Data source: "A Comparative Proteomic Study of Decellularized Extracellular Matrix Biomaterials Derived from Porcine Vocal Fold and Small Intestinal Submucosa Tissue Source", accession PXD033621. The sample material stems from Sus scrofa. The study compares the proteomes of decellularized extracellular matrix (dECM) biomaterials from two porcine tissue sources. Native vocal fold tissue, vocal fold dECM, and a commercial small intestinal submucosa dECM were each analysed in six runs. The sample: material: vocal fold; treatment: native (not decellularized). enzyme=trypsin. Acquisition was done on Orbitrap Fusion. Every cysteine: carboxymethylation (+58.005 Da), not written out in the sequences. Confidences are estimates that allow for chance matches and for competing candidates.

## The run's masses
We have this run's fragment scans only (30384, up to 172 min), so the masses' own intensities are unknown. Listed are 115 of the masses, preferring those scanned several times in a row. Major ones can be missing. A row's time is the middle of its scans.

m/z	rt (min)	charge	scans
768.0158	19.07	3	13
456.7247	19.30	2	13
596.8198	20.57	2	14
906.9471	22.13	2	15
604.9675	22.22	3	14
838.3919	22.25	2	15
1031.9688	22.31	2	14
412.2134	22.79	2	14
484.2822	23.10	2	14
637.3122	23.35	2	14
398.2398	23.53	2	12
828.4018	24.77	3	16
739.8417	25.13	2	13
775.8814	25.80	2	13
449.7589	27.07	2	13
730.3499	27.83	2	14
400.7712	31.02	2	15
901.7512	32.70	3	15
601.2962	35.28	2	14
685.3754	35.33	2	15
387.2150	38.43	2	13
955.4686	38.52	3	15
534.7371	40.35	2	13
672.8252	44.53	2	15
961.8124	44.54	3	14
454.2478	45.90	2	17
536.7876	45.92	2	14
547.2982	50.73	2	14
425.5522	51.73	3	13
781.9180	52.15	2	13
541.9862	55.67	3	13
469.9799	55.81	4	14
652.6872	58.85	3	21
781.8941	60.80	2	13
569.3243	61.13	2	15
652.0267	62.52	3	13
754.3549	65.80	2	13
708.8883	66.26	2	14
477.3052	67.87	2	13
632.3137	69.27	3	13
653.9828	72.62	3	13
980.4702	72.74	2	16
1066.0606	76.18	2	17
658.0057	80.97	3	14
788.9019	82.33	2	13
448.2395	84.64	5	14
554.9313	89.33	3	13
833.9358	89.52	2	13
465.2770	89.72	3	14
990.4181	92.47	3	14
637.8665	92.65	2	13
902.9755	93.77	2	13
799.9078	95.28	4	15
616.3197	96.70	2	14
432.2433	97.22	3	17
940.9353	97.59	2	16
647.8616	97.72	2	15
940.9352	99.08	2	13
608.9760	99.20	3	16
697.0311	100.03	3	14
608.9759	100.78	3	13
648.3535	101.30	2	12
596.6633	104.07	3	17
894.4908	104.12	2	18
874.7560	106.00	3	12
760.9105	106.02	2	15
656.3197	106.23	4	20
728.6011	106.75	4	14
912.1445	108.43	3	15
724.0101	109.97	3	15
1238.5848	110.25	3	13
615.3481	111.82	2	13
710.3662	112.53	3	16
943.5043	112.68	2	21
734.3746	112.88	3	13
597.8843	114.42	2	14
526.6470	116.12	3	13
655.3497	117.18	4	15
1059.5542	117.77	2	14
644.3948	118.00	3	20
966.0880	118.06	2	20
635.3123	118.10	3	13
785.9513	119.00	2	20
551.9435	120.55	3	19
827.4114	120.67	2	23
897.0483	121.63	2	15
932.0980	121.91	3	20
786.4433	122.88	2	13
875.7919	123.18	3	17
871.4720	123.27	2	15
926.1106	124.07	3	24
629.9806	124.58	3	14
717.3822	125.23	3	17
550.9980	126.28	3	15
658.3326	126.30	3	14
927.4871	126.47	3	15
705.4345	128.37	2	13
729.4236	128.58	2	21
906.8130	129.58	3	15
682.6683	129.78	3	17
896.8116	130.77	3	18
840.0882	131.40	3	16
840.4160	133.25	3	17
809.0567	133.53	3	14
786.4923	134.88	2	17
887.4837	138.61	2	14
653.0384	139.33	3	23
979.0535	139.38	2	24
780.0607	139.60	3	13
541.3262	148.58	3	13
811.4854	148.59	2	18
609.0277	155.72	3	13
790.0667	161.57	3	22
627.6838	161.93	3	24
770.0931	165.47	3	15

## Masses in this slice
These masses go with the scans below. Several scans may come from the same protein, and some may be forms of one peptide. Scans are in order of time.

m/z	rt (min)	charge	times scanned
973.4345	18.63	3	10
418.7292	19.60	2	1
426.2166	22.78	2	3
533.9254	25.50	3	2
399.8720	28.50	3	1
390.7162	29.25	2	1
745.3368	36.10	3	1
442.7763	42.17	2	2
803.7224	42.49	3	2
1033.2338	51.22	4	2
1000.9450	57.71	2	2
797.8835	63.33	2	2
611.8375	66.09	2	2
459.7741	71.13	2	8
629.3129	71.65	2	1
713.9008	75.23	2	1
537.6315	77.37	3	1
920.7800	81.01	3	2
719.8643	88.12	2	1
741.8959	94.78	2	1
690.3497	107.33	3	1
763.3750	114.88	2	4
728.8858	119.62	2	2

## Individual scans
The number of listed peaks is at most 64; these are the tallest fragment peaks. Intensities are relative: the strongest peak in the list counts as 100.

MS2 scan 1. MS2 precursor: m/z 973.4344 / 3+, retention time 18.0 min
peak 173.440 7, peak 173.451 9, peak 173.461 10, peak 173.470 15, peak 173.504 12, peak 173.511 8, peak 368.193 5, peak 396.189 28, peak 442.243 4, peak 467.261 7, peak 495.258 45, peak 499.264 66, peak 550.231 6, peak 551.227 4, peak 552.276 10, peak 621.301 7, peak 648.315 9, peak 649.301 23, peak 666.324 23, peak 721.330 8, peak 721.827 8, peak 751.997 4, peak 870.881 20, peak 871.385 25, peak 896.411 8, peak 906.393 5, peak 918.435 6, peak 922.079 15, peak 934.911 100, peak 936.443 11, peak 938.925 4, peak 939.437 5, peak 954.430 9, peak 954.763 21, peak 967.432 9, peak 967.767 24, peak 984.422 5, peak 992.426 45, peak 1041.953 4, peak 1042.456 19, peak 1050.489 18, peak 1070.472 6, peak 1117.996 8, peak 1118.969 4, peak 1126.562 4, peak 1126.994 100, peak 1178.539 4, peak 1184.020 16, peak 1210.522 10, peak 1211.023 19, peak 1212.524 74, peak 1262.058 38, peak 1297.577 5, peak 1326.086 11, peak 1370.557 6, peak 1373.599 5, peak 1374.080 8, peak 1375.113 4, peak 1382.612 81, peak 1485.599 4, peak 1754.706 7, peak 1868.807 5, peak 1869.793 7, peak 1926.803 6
Proposed peptide: not identified

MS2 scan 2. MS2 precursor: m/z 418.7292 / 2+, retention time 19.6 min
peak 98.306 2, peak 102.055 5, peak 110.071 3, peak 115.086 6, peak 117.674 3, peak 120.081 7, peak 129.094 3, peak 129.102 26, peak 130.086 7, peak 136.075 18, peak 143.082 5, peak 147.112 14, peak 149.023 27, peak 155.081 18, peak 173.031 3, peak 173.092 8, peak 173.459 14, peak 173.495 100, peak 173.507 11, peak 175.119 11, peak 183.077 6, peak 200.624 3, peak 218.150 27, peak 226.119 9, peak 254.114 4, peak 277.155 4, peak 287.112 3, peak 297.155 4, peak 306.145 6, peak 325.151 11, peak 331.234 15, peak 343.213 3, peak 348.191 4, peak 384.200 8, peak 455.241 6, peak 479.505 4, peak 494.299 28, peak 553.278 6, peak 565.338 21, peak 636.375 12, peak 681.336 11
Proposed peptide: EAAAYIAK 99%
Labelled peaks:
494.299	y4
218.150	y2
129.102	y1-H2O
565.338	y5
136.075	imm Y
331.234	y3
147.112	y1
636.375	y6
325.151	b4-H2O
173.092	a2
130.086	y1-NH3
306.145	int. AAY
183.077	b2-H2O
102.055	a1
254.114	b3-H2O
348.191	int. AYI

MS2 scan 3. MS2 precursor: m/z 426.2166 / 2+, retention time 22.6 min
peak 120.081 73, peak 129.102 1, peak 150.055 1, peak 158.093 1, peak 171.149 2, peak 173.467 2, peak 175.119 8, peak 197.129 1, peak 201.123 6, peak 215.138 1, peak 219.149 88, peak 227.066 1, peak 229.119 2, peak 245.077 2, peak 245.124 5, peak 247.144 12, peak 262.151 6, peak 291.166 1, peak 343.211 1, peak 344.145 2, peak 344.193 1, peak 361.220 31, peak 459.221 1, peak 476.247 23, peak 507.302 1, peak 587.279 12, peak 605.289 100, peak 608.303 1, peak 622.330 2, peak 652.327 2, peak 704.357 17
Proposed peptide: FVEDVSR 99%
Labelled peaks:
605.289	y5
219.149	a2
120.081	imm F
361.220	y3
476.247	y4
704.357	y6
247.144	b2
587.279	y5-H2O
175.119	y1
262.151	y2
201.123	int. VE-CO
245.124	y2-NH3
245.077	int. ED
229.119	int. VE
344.145	int. VED
343.211	y3-H2O
158.093	y1-NH3
344.193	y3-NH3
227.066	int. ED-H2O
459.221	y4-NH3

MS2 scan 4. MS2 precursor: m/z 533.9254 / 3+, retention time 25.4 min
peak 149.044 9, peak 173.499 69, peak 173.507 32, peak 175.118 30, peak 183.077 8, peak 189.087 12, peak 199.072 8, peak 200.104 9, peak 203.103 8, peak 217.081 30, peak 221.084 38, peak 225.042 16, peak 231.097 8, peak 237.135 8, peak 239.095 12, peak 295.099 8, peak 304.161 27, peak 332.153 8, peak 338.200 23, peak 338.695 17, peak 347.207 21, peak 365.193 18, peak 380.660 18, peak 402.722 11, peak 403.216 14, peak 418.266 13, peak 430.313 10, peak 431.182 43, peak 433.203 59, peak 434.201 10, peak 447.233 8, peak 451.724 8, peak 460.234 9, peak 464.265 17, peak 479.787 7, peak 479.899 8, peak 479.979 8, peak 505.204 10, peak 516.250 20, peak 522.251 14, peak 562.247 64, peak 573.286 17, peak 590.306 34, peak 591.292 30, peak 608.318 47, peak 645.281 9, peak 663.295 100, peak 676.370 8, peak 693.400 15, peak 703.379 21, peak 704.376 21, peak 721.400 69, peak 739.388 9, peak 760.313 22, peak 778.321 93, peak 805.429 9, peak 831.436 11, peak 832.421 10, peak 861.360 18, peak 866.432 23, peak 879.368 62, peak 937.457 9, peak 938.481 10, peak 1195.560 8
Proposed peptide: QVHVSGITDTEEER 99%
Labelled peaks:
663.295	y5
778.321	y6
721.400	b7
562.247	y4
879.368	y7
433.203	y3
608.318	b6
431.182	y7-H2O^2
590.306	b6-H2O
591.292	b6-NH3
175.118	y1
217.081	int. TD
304.161	y2
760.313	y6-H2O
704.376	b7-NH3
861.360	y7-H2O
365.193	b3
380.660	y6-H2O^2
464.265	b4
693.400	a7
403.216	b8-NH3^2
189.087	int. TD-CO
402.722	b8-H2O^2
805.429	b8-NH3
460.234	b9-H2O^2
645.281	y5-H2O
447.233	b4-NH3
203.103	int. TE-CO
332.153	y5^2
231.097	int. TE
199.072	int. TD-H2O
237.135	int. VH

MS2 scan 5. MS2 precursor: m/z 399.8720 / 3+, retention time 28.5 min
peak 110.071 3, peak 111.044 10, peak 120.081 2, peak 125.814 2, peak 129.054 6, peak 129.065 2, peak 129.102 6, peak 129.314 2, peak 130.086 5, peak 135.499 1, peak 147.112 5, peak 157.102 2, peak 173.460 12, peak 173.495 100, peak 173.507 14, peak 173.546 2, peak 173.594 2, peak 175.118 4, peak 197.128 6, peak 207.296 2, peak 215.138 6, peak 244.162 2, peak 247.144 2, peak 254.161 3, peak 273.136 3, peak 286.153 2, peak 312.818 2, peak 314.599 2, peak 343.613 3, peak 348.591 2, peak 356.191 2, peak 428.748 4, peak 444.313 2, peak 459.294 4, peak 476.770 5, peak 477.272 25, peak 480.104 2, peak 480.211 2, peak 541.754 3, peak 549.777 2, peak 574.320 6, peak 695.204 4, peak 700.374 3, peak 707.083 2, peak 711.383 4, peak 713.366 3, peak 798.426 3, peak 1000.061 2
Proposed peptide: VNWSHN(deam)GAAIK 90%
Labelled peaks:
129.102	y1-H2O
574.320	y6
130.086	y1-NH3
147.112	y1
459.294	y5
711.383	y7
110.071	imm H
798.426	y8
356.191	y7^2
549.777	y10^2

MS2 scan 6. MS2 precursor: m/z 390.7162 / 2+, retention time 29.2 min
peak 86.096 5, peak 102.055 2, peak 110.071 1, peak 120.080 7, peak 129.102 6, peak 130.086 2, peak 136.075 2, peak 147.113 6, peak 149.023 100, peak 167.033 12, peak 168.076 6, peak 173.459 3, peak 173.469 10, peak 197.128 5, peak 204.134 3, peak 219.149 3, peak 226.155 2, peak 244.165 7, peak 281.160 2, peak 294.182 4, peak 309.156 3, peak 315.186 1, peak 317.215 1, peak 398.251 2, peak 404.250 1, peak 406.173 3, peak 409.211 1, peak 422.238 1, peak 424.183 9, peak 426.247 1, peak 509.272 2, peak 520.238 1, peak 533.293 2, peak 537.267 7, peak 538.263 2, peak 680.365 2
Proposed peptide: NPPDLPK 90%
Labelled peaks:
424.183	b4
244.165	y2
537.267	b5
129.102	y1-H2O
147.113	y1
86.096	imm L/I
309.156	b3
406.173	b4-H2O
130.086	y1-NH3
509.272	a5
226.155	y2-H2O
281.160	a3
520.238	b5-NH3

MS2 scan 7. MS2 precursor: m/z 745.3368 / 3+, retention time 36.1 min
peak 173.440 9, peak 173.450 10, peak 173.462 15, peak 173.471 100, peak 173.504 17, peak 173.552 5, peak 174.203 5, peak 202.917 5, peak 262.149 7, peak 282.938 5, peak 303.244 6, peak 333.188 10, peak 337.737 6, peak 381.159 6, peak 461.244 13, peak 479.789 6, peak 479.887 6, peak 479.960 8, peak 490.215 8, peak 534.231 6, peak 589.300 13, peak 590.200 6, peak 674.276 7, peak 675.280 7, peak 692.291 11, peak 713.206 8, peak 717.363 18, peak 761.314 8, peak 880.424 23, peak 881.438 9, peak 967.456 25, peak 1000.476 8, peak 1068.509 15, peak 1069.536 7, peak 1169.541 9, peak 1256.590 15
Proposed peptide: QESEAFSQASTTSYQQQASR 99%
Labelled peaks:
967.456	y8
880.424	y7
717.363	y6
1068.509	y9
1256.590	y11
589.300	y5
461.244	y4
692.291	b6
333.188	y3
1169.541	y10
761.314	b7-H2O
262.149	y2
674.276	b6-H2O

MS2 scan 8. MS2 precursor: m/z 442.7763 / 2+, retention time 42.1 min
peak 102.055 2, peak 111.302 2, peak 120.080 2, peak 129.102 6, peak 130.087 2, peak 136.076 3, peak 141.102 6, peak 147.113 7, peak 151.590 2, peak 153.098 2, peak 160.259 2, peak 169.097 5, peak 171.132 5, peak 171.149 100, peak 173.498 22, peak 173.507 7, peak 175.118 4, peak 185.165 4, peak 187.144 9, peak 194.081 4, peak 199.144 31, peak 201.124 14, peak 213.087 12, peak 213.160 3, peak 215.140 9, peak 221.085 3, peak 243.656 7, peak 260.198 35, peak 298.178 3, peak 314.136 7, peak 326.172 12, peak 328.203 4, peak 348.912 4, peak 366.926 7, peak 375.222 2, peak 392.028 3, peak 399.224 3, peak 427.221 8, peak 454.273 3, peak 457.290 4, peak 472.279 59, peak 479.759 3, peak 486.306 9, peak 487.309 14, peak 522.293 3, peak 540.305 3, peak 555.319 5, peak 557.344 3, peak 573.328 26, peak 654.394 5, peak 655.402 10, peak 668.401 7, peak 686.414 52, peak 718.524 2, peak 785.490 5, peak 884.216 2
Proposed peptide: VVITPDIK 99%
Labelled peaks:
171.149	a2
472.279	y4
686.414	y6
260.198	y2
199.144	b2
573.328	y5
326.172	int. PDI
213.087	int. PD
215.140	int. IT
187.144	int. IT-CO
427.221	int. ITPD
668.401	y6-H2O
147.113	y1
314.136	int. TPD
129.102	y1-H2O
555.319	y5-H2O
785.490	y7
185.165	int. VI-CO
454.273	y4-H2O
213.160	int. VI
375.222	y3
130.087	y1-NH3

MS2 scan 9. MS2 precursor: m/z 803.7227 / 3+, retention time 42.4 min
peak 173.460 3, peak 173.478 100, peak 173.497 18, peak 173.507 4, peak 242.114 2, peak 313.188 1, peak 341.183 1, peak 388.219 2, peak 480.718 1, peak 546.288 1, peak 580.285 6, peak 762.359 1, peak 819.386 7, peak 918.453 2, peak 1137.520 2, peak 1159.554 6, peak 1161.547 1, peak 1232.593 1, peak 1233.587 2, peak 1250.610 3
Proposed peptide: no reliable match

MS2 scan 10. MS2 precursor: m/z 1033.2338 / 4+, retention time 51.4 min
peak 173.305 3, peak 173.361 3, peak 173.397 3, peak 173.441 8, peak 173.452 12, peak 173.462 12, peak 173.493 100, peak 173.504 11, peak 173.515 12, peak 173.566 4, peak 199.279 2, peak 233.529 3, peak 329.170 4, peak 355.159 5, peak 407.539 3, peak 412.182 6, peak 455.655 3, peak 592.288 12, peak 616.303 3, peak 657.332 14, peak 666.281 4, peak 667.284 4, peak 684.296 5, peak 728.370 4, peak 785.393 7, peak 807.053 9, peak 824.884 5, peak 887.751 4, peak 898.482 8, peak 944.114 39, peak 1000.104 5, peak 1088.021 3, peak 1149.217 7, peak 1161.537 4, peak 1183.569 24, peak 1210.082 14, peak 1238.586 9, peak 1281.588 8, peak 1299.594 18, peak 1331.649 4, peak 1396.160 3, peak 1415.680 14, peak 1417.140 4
Proposed peptide: no peptide assigned

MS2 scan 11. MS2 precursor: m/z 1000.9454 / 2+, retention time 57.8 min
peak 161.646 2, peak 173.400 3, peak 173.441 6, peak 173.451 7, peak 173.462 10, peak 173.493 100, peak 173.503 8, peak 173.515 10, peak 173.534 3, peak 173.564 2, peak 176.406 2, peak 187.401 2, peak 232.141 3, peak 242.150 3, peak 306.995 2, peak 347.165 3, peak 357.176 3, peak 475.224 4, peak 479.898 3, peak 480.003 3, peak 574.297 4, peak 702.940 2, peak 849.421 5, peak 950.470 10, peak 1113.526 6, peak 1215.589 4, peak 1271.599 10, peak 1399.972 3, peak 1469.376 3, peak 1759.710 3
Proposed peptide: LQDEDEGTYTFQVQDGR 99%
Labelled peaks:
950.470	y8
1271.599	y11
1113.526	y9
849.421	y7
475.224	y4
574.297	y5
347.165	y3
232.141	y2
242.150	b2
357.176	b3

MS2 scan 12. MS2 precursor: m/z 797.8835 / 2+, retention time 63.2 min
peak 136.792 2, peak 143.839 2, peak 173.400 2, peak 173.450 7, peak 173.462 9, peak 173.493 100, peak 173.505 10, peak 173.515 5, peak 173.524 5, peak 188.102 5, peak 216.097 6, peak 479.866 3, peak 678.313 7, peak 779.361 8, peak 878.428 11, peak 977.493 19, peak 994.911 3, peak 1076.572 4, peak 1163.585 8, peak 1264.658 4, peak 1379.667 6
Proposed peptide: NTDTSVVVTWEESK 99%
Labelled peaks:
977.493	y8
878.428	y7
779.361	y6
1163.585	y10
678.313	y5
1379.667	y12
216.097	b2
188.102	a2
1076.572	y9
1264.658	y11

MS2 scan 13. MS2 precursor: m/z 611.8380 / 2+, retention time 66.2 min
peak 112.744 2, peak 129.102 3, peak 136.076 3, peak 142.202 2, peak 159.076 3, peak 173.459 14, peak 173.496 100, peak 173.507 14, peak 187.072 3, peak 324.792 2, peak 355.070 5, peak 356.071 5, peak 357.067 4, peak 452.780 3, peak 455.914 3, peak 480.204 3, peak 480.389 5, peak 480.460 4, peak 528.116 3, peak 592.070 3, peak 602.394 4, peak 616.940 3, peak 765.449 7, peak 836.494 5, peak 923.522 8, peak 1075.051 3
Proposed peptide: GELSAYASVVVK 90%
Labelled peaks:
923.522	y9
765.449	y7
836.494	y8
602.394	y6
159.076	a2
187.072	b2
129.102	y1-H2O
136.076	imm Y

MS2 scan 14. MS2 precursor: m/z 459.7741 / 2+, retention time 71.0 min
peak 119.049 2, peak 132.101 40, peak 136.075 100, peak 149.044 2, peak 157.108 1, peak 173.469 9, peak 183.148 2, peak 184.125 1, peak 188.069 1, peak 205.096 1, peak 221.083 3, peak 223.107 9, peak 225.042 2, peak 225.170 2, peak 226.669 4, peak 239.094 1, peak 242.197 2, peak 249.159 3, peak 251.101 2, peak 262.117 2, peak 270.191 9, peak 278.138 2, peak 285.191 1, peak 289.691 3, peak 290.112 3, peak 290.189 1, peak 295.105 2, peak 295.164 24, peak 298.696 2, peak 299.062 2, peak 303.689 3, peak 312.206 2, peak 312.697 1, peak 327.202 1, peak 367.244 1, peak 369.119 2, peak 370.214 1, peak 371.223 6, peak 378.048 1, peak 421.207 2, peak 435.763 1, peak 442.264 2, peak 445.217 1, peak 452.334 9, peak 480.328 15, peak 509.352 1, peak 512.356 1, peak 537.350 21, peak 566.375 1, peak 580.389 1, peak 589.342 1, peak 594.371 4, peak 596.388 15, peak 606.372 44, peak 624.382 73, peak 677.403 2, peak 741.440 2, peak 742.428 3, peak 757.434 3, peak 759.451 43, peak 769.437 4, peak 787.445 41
Proposed peptide: RLPIGSYI 99%
Labelled peaks:
136.075	imm Y
624.382	b6
606.372	b6-H2O
759.451	a7
787.445	b7
132.101	y1
295.164	y2
537.350	b5
480.328	b4
596.388	a6
452.334	a4
223.107	int. SY-CO
270.191	b2
769.437	b7-H2O
303.689	b6-H2O^2
242.197	a2
421.207	y4-H2O
251.101	int. SY
509.352	a5
367.244	b3
312.697	b6^2

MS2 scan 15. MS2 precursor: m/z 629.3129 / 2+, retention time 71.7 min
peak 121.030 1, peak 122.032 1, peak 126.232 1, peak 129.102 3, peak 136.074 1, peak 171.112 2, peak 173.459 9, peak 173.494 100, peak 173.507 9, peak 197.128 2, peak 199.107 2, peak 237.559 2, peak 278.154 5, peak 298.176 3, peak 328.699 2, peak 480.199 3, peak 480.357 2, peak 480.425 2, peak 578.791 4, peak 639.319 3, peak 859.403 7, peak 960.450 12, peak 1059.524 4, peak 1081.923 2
Proposed peptide: TPVTGYFVDMK 99%
Labelled peaks:
960.450	y8
859.403	y7
278.154	y2
578.791	y10^2
1059.524	y9
298.176	b3
129.102	y1-H2O
639.319	y5
171.112	a2
199.107	b2
136.074	imm Y

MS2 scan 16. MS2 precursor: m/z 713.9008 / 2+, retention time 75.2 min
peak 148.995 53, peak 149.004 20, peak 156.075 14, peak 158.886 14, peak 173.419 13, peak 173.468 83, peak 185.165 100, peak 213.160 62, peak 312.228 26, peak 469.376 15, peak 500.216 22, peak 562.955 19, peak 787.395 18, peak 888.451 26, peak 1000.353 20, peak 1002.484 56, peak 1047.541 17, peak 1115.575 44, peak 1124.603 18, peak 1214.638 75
Proposed peptide: IVVLNTNLYYSK 90%
Labelled peaks:
185.165	a2
1214.638	y10
213.160	b2
1002.484	y8
1115.575	y9
888.451	y7
312.228	b3
787.395	y6

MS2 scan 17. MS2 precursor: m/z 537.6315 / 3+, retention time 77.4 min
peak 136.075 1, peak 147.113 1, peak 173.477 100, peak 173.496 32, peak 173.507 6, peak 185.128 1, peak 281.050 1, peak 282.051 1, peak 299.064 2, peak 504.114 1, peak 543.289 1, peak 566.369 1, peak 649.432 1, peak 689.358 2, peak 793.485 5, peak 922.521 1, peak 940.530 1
Proposed peptide: KLGFNEEGSLYILK 90%
Labelled peaks:
793.485	y7
689.358	b6
649.432	y5
147.113	y1
136.075	imm Y
543.289	b5-NH3
922.521	y8

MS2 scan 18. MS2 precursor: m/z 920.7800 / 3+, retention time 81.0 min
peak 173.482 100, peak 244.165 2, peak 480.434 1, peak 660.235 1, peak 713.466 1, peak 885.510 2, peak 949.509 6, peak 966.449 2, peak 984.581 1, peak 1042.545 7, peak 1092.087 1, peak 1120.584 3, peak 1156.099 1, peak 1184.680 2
Proposed peptide: CSNSAGVGEPSEATEVTVVGDKLDIPK 90%
Labelled peaks:
1042.545	y20^2
949.509	y18^2
1120.584	y22^2
244.165	y2
885.510	y8
1184.680	y11
660.235	b7-NH3
984.581	y9
1156.099	y23^2
713.466	y6
1092.087	y21^2

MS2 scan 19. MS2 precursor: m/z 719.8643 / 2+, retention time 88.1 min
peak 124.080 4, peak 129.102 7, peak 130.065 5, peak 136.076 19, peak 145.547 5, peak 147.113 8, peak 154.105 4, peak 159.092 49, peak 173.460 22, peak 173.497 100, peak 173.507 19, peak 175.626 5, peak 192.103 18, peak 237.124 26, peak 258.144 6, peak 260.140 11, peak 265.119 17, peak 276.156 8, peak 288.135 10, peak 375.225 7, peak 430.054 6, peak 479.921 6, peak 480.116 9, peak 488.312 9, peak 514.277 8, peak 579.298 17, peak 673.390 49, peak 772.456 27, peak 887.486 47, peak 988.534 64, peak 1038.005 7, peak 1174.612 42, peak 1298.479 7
Proposed peptide: YTWTDVGQLVEK 99%
Labelled peaks:
988.534	y9
673.390	y6
159.092	imm W
887.486	y8
1174.612	y10
772.456	y7
237.124	a2
136.076	imm Y
265.119	b2
579.298	y10-NH3^2
260.140	int. TW-CO
288.135	int. TW
488.312	y4
276.156	y2
147.113	y1
129.102	y1-H2O
375.225	y3
258.144	y2-H2O

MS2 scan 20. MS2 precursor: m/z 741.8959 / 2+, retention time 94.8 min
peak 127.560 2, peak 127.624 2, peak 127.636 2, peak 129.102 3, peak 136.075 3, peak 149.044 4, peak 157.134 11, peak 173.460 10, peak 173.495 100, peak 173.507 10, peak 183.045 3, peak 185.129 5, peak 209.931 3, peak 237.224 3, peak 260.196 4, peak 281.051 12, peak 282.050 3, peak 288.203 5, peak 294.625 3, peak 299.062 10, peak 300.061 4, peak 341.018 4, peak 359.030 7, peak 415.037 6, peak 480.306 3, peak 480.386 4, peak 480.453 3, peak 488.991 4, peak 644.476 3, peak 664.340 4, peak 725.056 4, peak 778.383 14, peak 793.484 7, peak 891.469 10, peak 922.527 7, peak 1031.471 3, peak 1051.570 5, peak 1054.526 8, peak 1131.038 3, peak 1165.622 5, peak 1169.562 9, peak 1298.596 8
Proposed peptide: LGFNEEGSLYILK 90%
Labelled peaks:
793.484	y7
922.527	y8
1165.622	y10
1051.570	y9
260.196	y2
136.075	imm Y
129.102	y1-H2O

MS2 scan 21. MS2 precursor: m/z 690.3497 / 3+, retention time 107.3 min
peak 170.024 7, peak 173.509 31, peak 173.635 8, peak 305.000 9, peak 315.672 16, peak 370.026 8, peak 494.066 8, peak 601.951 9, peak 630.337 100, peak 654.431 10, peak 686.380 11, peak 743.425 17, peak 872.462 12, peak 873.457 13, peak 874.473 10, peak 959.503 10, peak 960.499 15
Proposed peptide: LTETQIFNYSEIPNFPR 90%
Labelled peaks:
630.337	y5
743.425	y6
315.672	y5^2
873.457	y7+i
872.462	y7
686.380	b6
959.503	y8

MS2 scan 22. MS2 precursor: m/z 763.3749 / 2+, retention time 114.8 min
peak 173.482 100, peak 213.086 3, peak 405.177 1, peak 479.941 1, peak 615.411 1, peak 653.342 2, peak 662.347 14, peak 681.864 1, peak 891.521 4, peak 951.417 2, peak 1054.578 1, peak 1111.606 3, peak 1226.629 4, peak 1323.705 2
Proposed peptide: SDPDGYEFLEILK 99%
Labelled peaks:
662.347	y11^2
1226.629	y10
891.521	y7
1111.606	y9
653.342	y11-H2O^2
1323.705	y11
1054.578	y8
615.411	y5

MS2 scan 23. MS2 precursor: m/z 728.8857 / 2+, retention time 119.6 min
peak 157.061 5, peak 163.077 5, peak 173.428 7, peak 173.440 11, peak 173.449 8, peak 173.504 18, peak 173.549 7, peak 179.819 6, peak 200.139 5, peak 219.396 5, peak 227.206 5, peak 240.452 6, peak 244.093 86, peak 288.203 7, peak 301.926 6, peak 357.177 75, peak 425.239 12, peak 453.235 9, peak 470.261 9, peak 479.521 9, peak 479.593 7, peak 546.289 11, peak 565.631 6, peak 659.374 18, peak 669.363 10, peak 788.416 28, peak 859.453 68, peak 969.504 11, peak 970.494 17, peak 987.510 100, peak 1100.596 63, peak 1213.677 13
Proposed peptide: DAGLLNQLQELDK 80%; or DAGLLQNLQELDK 10%
Labelled peaks under the best match:
987.510	y8
244.093	b3
357.177	b4
1100.596	y9
1213.677	y10
969.504	y8-H2O
470.261	b5

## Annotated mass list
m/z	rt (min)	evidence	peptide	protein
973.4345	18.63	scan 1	unassigned	-
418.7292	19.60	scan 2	EAAAYIAK	MYOM1
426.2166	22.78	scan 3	FVEDVSR	Collagen alpha-2(VI) chain (A0A480W6C8)
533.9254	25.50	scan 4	QVHVSGITDTEEER	MYOM1
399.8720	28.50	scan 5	VNWSHN(deam)GAAIK	MYOM1
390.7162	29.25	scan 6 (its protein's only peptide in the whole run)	NPPDLPK	ATAD5 (rests on one peptide)
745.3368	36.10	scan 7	QESEAFSQASTTSYQQQASR	MYOM1
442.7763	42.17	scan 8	VVITPDIK	MYOM1
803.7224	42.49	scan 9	unassigned	-
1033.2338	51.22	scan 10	unassigned	-
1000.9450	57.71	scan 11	LQDEDEGTYTFQVQDGR	MYOM1
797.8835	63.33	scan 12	NTDTSVVVTWEESK	MYOM1
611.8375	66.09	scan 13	GELSAYASVVVK	MYOM1
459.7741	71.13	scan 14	RLPIGSYI	OGN
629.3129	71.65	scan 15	TPVTGYFVDMK	MYOM1
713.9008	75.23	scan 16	IVVLNTNLYYSK	Acid sphingomyelinase-like phosphodiesterase (A0A480YIE4)
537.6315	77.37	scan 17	KLGFNEEGSLYILK	Calsequestrin (A0A8D0UHZ0)
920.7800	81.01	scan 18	CSNSAGVGEPSEATEVTVVGDKLDIPK	MYOM1
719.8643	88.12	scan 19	YTWTDVGQLVEK	Glycogen debranching enzyme (A0A8D0I734)
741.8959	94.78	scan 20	LGFNEEGSLYILK	Calsequestrin (A0A8D0UHZ0)
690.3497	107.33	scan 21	LTETQIFNYSEIPNFPR	PNP
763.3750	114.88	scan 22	SDPDGYEFLEILK	Calsequestrin (A0A8D0UHZ0)
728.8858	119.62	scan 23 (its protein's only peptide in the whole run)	DAGLLNQLQELDK (uncertain)	Dishevelled binding antagonist of beta catenin 1 (A0A8D0SZ35), if the peptide is right (rests on one peptide)

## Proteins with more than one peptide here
- Scans 2, 4, 5, 7, 8, 11, 12, 13, 15 and 18: 10 peptides of Myomesin-1 (MYOM1, A0A5G2RCH7). These scans cover residues 57-76, 149-162, 165-172, 327-338, 396-403, 681-707, 717-730, 939-949, 1179-1195 and 1361-1371 of its 1559 residues.
- Scans 17, 20 and 22: 3 peptides of Calsequestrin (A0A8D0UHZ0). These scans cover residues 105-118 and 277-289 of its 409 residues.